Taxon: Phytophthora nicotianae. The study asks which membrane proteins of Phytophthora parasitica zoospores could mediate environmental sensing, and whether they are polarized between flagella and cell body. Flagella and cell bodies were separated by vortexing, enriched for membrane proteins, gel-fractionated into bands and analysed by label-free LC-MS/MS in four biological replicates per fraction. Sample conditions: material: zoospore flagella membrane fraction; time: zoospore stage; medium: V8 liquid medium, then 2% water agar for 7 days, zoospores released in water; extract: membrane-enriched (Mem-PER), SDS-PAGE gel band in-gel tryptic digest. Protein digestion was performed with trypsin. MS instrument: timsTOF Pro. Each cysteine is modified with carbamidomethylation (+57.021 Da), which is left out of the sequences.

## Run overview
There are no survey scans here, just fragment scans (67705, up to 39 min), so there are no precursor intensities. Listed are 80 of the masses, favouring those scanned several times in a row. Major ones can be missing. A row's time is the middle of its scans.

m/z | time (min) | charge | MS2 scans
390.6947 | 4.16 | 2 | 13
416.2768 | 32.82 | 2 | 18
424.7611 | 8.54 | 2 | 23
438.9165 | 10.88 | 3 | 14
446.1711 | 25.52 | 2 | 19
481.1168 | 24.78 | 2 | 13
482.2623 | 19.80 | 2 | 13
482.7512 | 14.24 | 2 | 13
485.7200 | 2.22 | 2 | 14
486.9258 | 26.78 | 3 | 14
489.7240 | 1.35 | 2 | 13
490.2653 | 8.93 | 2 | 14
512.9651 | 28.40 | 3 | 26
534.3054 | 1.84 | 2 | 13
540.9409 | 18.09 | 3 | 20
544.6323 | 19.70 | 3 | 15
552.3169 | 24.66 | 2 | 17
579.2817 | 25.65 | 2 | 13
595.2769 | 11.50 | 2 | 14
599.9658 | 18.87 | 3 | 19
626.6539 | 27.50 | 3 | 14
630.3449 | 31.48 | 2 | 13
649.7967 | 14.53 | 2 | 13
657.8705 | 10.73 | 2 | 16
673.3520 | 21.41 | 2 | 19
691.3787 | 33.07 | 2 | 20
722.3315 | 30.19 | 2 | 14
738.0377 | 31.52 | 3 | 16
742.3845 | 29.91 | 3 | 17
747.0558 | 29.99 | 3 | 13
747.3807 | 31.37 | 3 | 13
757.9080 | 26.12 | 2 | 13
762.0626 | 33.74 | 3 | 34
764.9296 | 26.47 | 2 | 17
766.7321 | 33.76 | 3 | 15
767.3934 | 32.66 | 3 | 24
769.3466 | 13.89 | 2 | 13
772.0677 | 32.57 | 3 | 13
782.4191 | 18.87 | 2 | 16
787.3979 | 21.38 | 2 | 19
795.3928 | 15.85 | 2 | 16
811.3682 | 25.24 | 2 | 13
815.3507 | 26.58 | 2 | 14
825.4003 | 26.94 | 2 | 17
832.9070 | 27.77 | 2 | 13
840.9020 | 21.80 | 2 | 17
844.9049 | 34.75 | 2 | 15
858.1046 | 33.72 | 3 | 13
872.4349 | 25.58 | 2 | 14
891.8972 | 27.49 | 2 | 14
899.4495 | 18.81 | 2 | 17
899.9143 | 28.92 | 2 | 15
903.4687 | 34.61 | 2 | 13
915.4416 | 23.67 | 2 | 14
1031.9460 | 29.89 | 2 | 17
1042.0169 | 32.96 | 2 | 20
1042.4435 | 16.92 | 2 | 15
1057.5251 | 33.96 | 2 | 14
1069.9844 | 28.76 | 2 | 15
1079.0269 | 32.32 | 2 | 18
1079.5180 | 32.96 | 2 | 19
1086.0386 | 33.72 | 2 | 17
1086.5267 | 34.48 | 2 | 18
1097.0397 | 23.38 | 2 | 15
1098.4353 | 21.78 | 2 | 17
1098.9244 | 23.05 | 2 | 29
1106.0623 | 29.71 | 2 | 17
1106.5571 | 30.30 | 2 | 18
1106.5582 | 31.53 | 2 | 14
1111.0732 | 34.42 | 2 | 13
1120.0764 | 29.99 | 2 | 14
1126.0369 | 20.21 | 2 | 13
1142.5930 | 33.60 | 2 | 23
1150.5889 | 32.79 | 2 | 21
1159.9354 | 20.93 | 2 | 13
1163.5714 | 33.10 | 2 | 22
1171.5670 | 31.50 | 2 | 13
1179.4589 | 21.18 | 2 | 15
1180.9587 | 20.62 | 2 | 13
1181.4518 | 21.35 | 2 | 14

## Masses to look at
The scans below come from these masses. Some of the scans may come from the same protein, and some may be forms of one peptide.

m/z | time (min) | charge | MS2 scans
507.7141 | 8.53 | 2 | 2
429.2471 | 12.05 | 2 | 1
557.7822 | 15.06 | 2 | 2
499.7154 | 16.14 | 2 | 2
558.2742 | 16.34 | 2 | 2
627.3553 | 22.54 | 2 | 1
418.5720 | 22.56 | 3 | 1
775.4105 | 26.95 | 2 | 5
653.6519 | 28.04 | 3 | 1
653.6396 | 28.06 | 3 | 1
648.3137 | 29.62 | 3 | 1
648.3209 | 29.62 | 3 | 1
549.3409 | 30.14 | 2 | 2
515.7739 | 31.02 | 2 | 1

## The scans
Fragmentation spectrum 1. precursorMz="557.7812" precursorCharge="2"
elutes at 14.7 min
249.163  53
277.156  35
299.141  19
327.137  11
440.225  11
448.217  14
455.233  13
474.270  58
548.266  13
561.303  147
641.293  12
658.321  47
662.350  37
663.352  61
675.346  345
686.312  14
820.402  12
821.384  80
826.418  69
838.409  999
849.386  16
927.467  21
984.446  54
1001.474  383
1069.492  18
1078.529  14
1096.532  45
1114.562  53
Candidate: IYYNSGLER, high, 99%
Source protein: 26S proteasome non-ATPase regulatory subunit 8 A (AM587_10014919, A0A0W8C3J6)
Ions assigned: y7 838.409; y8 1001.474; y6 675.346; y5 561.303; y7-NH3 821.384; y4 474.270; y8-NH3 984.446; precursor 1114.562; a2 249.163; y6-NH3 658.321; b2 277.156; int(YY-CO) 299.141; y7-H2O 820.402; b5 641.293; b3 440.225; int(YY) 327.137

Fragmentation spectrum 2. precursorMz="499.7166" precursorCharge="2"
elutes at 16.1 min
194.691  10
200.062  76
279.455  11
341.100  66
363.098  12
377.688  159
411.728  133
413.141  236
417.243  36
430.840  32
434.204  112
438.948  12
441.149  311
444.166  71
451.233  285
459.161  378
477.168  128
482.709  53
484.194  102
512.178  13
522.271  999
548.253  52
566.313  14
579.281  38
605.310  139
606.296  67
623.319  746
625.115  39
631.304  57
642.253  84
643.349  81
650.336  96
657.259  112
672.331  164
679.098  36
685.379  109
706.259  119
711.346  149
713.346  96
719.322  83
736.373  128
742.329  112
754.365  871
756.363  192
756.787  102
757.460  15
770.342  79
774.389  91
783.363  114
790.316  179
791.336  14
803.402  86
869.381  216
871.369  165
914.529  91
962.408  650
Candidate: EDMTAFER, high, 99%
Source protein: 26S proteasome non-ATPase regulatory subunit 8 A (AM587_10014919, A0A0W8C3J6)
Ions assigned: y4 522.271; y6 754.365; y5 623.319; b4-H2O 459.161; y3 451.233; y7 869.381; y6 2+ 377.688; y5-H2O 605.310; b4 477.168; y3-NH3 434.204; y5-NH3 606.296

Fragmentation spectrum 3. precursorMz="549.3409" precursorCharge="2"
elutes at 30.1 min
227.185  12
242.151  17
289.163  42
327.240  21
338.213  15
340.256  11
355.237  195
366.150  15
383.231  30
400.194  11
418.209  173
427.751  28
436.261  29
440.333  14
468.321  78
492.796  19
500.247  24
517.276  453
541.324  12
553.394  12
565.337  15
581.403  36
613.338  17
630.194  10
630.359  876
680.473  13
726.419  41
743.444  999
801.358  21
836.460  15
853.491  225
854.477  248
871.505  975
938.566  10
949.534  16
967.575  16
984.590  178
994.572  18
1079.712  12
Candidate: LLQLLVENR, high, 99%
Source protein: 26S proteasome non-ATPase regulatory subunit 8 A (AM587_10014919, A0A0W8C3J6)
Ions assigned: y6 743.444; y7 871.505; y5 630.359; y4 517.276; y7-NH3 854.477; y7-H2O 853.491; b3 355.237; y8 984.590; y3 418.209; b4 468.321; y2 289.163; y6-NH3 726.419; b5 581.403; y7 2+ 436.261; y4-NH3 500.247; a3 327.240; y8 2+ 492.796; y5-NH3 613.338; int(LQ) 242.151; y8-NH3 967.575; b3-NH3 338.213; b6 680.473; y3-H2O 400.194

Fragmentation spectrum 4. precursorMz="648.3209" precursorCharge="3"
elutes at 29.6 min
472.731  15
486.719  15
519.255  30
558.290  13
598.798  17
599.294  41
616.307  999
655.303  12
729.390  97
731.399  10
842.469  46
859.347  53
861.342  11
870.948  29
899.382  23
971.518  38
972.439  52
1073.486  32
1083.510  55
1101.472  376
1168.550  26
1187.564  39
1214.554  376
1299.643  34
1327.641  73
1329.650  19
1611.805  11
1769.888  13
Candidate: MAEFHNELELLPEQSR, high, 99%
Source protein: 26S proteasome non-ATPase regulatory subunit 8 A (AM587_10014919, A0A0W8C3J6)
Ions assigned: y5 616.307; b9 1101.472; b10 1214.554; y6 729.390; b11 1327.641; b7 859.347; b8 972.439; y7 842.469; y8 971.518; a11 1299.643; y4 519.255; b8 2+ 486.719; y13 1611.805

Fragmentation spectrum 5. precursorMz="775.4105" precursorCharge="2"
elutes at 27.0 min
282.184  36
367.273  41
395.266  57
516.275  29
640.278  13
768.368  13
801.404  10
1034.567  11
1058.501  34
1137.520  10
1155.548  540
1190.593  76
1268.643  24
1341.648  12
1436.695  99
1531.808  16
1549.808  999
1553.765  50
Candidate: LPALPPCGIDSPNAK, fairly high, 90%
Source protein: 26S proteasome non-ATPase regulatory subunit 8 A (AM587_10014919, A0A0W8C3J6)
Ions assigned: precursor 1549.808; y11 1155.548; y14 1436.695; b4 395.266; a4 367.273; b3 282.184; y10 1058.501; y5 516.275; y12 1268.643; int(PPCGID) 640.278; y8 801.404; y11-H2O 1137.520

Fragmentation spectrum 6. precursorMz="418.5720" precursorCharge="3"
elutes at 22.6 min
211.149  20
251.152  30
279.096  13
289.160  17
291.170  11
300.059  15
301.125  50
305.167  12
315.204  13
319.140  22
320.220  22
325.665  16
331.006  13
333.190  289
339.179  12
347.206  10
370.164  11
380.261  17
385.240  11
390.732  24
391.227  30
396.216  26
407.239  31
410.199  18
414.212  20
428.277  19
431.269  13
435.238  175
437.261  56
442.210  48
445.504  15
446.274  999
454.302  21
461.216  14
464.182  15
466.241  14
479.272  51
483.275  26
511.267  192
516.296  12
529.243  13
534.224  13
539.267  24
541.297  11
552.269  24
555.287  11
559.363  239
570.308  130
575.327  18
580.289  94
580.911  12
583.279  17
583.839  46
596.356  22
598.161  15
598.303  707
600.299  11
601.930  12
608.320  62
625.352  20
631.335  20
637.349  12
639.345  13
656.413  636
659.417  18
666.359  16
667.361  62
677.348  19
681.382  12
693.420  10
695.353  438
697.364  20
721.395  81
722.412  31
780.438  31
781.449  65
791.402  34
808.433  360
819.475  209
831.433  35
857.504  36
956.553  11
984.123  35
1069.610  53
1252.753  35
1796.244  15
Candidate: SPLHYPILGTR, high, 99%
Source protein: 26S proteasome non-ATPase regulatory subunit 8 A (AM587_10014919, A0A0W8C3J6)
Ions assigned: y4 446.274; b5 598.303; y6 656.413; b6 695.353; b7 808.433; y3 333.190; y5 559.363; y7 819.475; int(PLHY) 511.267; b4 435.238; a5 570.308; b5-H2O 580.289; int(PLHYP) 608.320; a6 667.361; y9 1069.610; y10 2+ 583.839; a7 780.438; a4 407.239; int(LH) 251.152; int(LHY) 414.212; b6-H2O 677.348; y10-NH3 2+ 575.327; b6-H2O 2+ 339.179

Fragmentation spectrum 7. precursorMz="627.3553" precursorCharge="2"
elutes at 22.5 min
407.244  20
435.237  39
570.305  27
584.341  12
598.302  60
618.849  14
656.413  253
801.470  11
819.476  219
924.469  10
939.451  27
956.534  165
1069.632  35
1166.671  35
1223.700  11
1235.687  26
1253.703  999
The same neutral mass as scan 6, in a different charge state and at about the same time. Recurring here: scan 6's b4, b5, y6, y7 and y9.
Candidate: SPLHYPILGTR, high, 99%
Source protein: 26S proteasome non-ATPase regulatory subunit 8 A (AM587_10014919, A0A0W8C3J6)
Ions assigned: precursor 1253.703; y6 656.413; y7 819.476; y8 956.534; b5 598.302; b4 435.237; y10 1166.671; y9 1069.632; a5 570.305; a4 407.244; precursor-NH3 2+ 618.849; y7-H2O 801.470

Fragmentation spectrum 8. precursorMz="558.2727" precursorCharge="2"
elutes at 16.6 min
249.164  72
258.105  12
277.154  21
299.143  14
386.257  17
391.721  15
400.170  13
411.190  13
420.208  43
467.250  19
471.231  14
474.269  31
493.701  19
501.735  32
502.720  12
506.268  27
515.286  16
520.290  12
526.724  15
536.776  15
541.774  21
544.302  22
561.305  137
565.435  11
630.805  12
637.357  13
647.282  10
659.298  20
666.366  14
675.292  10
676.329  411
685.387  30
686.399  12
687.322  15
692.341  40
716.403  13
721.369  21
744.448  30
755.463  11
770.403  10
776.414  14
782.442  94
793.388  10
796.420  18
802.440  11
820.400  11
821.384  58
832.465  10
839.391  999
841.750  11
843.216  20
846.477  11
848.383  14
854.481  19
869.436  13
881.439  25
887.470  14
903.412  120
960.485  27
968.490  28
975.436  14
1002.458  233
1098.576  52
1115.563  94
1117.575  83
Against scan 1, this peptide measures about 0.98 Da heavier. Shared peaks include scan 1's b2, y4 and y5. Shifted by that mass: that scan's y6 to 676.329, y7 to 839.391, y8 to 1002.458.
Candidate: IYYN[Deamidated]SGLER, high, 99%
Source protein: 26S proteasome non-ATPase regulatory subunit 8 A (AM587_10014919, A0A0W8C3J6)
Ions assigned: y7 839.391; y6 676.329; y8 1002.458; y5 561.305; a2 249.164; y7-H2O 821.384; y8 2+ 501.735; y4 474.269; b2 277.154; y6-NH3 659.298; y7-H2O 2+ 411.190

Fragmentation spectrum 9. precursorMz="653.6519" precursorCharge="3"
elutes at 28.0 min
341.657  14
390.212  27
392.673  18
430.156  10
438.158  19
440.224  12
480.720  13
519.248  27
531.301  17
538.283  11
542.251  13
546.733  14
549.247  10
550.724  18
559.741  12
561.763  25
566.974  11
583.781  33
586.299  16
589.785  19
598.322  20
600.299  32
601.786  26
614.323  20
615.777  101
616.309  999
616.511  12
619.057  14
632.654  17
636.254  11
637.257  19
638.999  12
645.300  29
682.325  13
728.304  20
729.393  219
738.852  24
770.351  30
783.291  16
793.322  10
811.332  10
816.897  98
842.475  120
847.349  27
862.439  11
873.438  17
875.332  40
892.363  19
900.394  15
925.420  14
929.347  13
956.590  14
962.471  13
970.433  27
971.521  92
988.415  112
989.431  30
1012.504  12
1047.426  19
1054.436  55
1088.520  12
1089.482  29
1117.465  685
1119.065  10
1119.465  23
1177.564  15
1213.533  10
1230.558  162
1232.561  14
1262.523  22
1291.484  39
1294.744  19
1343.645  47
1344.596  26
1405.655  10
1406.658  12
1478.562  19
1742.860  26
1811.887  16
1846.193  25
Relative to scan 4, this peptide measures about 15.99 Da heavier. The peaks in common include scan 4's y4, y5, y6, y7 and y8. Shifted by that mass: that scan's b7 to 875.332, b8 to 988.415, b9 to 1117.465, b10 to 1230.558, b11 to 1343.645.
Candidate: M[Oxidation]AEFHNELELLPEQSR, high, 99%
Source protein: 26S proteasome non-ATPase regulatory subunit 8 A (AM587_10014919, A0A0W8C3J6)
Ions assigned: y5 616.309; b9 1117.465; y6 729.393; b10 1230.558; y7 842.475; b8 988.415; b10 2+ 615.777; y8 971.521; b11 1343.645; b7 875.332; y4 519.248; y3 390.212; y10-H2O 2+ 598.322; b9-NH3 2+ 550.724; y15 1811.887; b10-NH3 1213.533

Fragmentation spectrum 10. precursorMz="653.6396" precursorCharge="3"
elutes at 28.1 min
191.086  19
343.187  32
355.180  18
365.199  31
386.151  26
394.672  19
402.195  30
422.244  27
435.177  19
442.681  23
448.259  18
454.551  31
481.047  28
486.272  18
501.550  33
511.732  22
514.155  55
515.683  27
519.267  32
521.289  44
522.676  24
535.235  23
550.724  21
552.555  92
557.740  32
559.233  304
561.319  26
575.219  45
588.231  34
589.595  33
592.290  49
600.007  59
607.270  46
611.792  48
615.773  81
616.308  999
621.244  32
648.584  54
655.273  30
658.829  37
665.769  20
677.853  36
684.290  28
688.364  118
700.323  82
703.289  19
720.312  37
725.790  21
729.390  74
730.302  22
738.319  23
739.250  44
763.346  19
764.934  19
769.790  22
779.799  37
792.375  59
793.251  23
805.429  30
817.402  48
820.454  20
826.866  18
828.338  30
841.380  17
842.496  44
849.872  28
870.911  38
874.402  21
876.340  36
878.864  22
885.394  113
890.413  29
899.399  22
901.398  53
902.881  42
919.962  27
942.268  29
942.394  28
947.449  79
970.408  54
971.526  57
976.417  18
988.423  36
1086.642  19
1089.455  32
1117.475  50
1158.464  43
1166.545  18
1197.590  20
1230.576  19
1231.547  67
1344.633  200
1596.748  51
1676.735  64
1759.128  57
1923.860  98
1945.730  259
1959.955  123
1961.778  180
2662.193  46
The same precursor as scan 9 and at about the same time. Recurring here: that scan's b8, b9, b10 2+, y5, y6 and y8.
Candidate: M[Oxidation]AEFHNELELLPEQSR, low, 60%
Source protein: 26S proteasome non-ATPase regulatory subunit 8 A (AM587_10014919, A0A0W8C3J6), if the peptide is right
Ions assigned: y5 616.308; b9 2+ 559.233; b10 2+ 615.773; y6 729.390; y8 971.526; b8-H2O 970.408; b9 1117.475; b10-NH3 2+ 607.270; b8 988.423; y6 2+ 365.199; b9-NH3 2+ 550.724; a2 191.086; b10-CH4SO 1166.545
Looks chimeric with: HWEDIGFQGSDPSTDLR [z=3] - y6 688.364; b6 738.319; b7 885.394; y9 947.449

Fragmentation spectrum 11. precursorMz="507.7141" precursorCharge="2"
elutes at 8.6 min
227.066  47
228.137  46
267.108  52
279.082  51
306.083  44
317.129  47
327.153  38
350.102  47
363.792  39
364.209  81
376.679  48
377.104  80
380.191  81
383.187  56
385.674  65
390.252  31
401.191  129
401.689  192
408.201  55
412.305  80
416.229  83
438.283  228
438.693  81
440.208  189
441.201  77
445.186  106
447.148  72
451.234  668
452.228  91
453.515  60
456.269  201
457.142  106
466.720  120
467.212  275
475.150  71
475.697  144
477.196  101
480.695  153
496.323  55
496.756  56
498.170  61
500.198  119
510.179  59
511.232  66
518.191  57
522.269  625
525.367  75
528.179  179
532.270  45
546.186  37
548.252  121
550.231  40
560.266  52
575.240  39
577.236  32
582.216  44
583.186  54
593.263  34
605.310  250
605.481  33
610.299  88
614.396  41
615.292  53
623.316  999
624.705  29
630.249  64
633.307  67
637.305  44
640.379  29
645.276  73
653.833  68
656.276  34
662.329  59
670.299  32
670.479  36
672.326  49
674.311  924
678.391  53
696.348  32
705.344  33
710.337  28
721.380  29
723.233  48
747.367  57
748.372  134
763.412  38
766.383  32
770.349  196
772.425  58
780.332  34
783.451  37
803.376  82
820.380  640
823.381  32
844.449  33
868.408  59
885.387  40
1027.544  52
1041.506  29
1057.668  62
Relative to scan 2, the neutral mass is about 15.99 Da heavier. Recurring here: that scan's y3, y4 and y5. Moved by the same mass: that scan's y6 to 770.349, y7 to 885.387.
Candidate: EDM[Oxidation]TAFER, high, 99%
Source protein: 26S proteasome non-ATPase regulatory subunit 8 A (AM587_10014919, A0A0W8C3J6)
Ions assigned: y5 623.316; y3 451.234; y4 522.269; y5-H2O 605.310; y6 770.349; b5-CH4SO 500.198; b4-H2O 475.150; y6 2+ 385.674; y6-H2O 2+ 376.679; b2-H2O 227.066; y7 885.387; b5-H2O 546.186

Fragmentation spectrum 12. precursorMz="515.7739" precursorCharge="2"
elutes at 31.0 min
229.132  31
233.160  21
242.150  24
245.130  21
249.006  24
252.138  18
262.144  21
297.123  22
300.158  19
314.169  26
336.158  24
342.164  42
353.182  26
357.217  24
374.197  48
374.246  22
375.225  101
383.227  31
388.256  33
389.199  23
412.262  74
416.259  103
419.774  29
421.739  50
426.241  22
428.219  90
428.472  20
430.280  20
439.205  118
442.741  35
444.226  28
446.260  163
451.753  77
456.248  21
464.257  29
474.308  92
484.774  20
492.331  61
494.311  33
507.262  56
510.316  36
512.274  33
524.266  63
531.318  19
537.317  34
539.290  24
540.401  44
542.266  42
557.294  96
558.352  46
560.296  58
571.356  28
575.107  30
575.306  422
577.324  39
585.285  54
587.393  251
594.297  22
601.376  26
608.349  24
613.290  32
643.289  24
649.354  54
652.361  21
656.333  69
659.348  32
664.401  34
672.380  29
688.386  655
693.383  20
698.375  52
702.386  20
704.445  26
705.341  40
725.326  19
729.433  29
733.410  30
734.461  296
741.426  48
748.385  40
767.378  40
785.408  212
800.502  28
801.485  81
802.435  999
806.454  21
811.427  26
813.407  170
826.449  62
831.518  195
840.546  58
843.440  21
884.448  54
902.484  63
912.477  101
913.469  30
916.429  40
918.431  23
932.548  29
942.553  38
Candidate: [Acetyl]-SVNLEALDK, high, 99%
Source protein: 26S proteasome non-ATPase regulatory subunit 8 A (AM587_10014919, A0A0W8C3J6)
Ions assigned: y7 802.435; y6 688.386; y5 575.306; y7-NH3 785.408; y4 446.260; y3 375.225; y5-H2O 557.294; int(NLEA) 428.219; b6 656.333; precursor-NH3 2+ 507.262; b8 884.448; b5 585.285; y8-NH3 2+ 442.741; y3-H2O 357.217; b4 456.248; y2 262.144; int(ALD) 300.158

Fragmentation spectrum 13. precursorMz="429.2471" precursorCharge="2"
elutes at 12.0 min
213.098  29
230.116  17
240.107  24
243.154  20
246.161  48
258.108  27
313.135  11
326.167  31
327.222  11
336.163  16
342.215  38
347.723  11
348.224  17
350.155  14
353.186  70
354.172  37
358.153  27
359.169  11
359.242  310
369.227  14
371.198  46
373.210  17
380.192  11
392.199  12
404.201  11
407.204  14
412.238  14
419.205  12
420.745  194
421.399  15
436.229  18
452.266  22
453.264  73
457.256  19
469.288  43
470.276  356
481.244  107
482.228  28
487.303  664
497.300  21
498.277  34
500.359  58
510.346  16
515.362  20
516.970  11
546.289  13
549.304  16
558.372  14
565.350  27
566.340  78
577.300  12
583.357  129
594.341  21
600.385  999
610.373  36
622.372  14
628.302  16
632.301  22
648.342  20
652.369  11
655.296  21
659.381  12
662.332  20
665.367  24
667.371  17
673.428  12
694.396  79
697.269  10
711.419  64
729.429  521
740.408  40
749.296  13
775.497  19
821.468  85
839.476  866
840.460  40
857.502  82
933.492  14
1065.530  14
Candidate: QELQLAR, high, 98%
Source protein: 26S proteasome non-ATPase regulatory subunit 8 A (AM587_10014919, A0A0W8C3J6)
Ions assigned: y5 600.385; y4 487.303; y6 729.429; y4-NH3 470.276; y3 359.242; y5-NH3 583.357; b4-H2O 481.244; b3-H2O 353.186; y6-H2O 711.419; y2 246.161; b3 371.198; y4-H2O 469.288; y3-NH3 342.215; b3-NH3 354.172; b4-NH3 482.228; b2 258.108; b6-H2O 665.367; a2 230.116

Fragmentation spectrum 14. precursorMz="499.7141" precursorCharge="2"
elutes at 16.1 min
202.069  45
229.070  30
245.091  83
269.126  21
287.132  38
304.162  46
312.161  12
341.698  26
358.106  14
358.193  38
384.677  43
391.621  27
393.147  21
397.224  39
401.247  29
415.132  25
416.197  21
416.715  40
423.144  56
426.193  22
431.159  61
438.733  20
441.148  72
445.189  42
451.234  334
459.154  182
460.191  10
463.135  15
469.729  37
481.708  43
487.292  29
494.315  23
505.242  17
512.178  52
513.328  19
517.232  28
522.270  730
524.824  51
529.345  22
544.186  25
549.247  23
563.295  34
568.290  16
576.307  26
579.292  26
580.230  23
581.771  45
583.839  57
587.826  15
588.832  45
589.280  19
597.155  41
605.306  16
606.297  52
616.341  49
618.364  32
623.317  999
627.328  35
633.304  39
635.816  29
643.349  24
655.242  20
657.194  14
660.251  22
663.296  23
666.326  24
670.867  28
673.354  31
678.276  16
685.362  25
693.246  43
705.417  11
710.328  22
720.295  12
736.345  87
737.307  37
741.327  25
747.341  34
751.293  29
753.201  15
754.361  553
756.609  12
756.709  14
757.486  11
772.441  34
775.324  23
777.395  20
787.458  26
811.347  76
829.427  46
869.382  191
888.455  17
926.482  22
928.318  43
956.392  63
The same precursor as scan 2 and at about the same time. Recurring here: scan 2's y3, y4, y5, y6 and y7.
Candidate: EDMTAFER, high, 99%
Source protein: 26S proteasome non-ATPase regulatory subunit 8 A (AM587_10014919, A0A0W8C3J6)
Ions assigned: y5 623.317; y4 522.270; y6 754.361; y3 451.234; y7 869.382; b4-H2O 459.154; y6-H2O 736.345; y5-NH3 606.297; y2 304.162; y2-NH3 287.132; y7-H2O 2+ 426.193; y4-NH3 505.242; y5-H2O 605.306; b3-H2O 358.106; y5 2+ 312.161

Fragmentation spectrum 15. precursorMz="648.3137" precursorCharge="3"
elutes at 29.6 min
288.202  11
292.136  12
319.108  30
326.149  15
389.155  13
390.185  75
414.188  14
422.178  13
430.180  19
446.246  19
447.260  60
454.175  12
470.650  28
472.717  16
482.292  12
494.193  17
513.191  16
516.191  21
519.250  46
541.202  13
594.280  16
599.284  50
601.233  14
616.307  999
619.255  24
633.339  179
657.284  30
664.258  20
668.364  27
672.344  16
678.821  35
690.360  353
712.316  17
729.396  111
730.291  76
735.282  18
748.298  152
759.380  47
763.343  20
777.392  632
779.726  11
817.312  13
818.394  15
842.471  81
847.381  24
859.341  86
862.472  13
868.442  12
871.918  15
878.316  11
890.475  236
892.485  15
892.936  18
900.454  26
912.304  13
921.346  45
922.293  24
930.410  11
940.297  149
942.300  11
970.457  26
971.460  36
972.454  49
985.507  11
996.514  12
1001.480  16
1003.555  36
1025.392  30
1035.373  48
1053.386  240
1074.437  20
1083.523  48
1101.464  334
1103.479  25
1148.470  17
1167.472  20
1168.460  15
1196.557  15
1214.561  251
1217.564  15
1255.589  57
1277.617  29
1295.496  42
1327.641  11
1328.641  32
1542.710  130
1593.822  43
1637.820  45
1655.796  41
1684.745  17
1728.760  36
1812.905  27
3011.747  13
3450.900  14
The same precursor as scan 4 and at about the same time. Recurring here: that scan's b7, b9, b10, b11, y4, y5, y6 and y7.
Candidate: MAEFHNELELLPEQSR, fairly high, 90%
Source protein: 26S proteasome non-ATPase regulatory subunit 8 A (AM587_10014919, A0A0W8C3J6)
Ions assigned: y5 616.307; b9 1101.464; b10 1214.561; y6 729.396; b7 859.341; y7 842.471; b6 730.291; y5-NH3 599.284; y4 519.250; y13-H2O 1593.822; b7 2+ 430.180; b10-H2O 1196.557; b11 1327.641

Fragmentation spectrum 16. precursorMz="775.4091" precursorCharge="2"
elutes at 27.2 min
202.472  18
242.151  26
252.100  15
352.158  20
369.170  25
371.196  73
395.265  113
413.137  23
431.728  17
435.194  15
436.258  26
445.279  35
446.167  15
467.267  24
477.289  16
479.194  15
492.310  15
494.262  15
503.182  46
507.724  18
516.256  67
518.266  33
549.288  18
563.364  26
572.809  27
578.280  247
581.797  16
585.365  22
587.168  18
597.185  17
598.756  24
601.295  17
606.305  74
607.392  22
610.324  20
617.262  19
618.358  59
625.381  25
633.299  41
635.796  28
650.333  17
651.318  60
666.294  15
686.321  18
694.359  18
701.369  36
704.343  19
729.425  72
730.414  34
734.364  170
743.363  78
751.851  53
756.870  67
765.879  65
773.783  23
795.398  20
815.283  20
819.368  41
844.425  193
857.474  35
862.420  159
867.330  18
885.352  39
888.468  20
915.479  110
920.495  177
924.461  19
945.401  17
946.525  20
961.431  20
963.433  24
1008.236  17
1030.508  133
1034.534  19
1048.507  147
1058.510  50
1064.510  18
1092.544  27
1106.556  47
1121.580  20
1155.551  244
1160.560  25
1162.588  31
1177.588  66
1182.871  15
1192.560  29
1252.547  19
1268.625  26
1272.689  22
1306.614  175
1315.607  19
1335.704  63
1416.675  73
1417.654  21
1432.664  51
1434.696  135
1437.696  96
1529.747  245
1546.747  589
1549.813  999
Same precursor as scan 5 and at about the same time. The peaks in common include that scan's b4, y10, y11 and y12.
Candidate: LPALPPCGIDSPNAK, fairly high, 90%
Source protein: 26S proteasome non-ATPase regulatory subunit 8 A (AM587_10014919, A0A0W8C3J6)
Ions assigned: precursor 1549.813; y11 2+ 578.280; y11 1155.551; b4 395.265; y10 1058.510; y12 1268.625; b11 1121.580; y9 961.431; b10 1034.534; b5 492.310
Looks chimeric with: IQEFDADGSPVELK [z=2] - b2 242.151; y5 585.365; y9 915.479; y10 1030.508; y12 1306.614

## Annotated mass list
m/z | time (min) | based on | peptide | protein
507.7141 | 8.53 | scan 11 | EDM[Oxidation]TAFER | 26S proteasome non-ATPase regulatory subunit 8 A (A0A0W8C3J6)
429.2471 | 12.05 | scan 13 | QELQLAR | 26S proteasome non-ATPase regulatory subunit 8 A (A0A0W8C3J6)
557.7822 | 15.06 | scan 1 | IYYNSGLER | 26S proteasome non-ATPase regulatory subunit 8 A (A0A0W8C3J6)
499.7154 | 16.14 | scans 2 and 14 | EDMTAFER | 26S proteasome non-ATPase regulatory subunit 8 A (A0A0W8C3J6)
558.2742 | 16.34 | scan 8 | IYYN[Deamidated]SGLER | 26S proteasome non-ATPase regulatory subunit 8 A (A0A0W8C3J6)
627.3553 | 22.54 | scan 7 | SPLHYPILGTR | 26S proteasome non-ATPase regulatory subunit 8 A (A0A0W8C3J6)
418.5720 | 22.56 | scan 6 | SPLHYPILGTR | 26S proteasome non-ATPase regulatory subunit 8 A (A0A0W8C3J6)
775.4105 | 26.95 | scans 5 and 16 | LPALPPCGIDSPNAK | 26S proteasome non-ATPase regulatory subunit 8 A (A0A0W8C3J6)
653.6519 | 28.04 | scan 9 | M[Oxidation]AEFHNELELLPEQSR | 26S proteasome non-ATPase regulatory subunit 8 A (A0A0W8C3J6)
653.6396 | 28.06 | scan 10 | M[Oxidation]AEFHNELELLPEQSR (uncertain) | 26S proteasome non-ATPase regulatory subunit 8 A (A0A0W8C3J6), if the peptide is right
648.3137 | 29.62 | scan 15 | MAEFHNELELLPEQSR | 26S proteasome non-ATPase regulatory subunit 8 A (A0A0W8C3J6)
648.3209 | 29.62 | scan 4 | MAEFHNELELLPEQSR | 26S proteasome non-ATPase regulatory subunit 8 A (A0A0W8C3J6)
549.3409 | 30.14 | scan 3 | LLQLLVENR | 26S proteasome non-ATPase regulatory subunit 8 A (A0A0W8C3J6)
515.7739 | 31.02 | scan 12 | [Acetyl]-SVNLEALDK | 26S proteasome non-ATPase regulatory subunit 8 A (A0A0W8C3J6)

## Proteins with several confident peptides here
- Scans 1, 2, 3, 4, 5, 6, 7, 8, 9, 11, 12, 13, 14, 15 and 16: 8 peptides of 26S proteasome non-ATPase regulatory subunit 8 A (AM587_10014919, A0A0W8C3J6). These scans cover residues 2-10, 41-62, 76-83 and 90-134 of its 264 residues. Scan 10 may belong here too.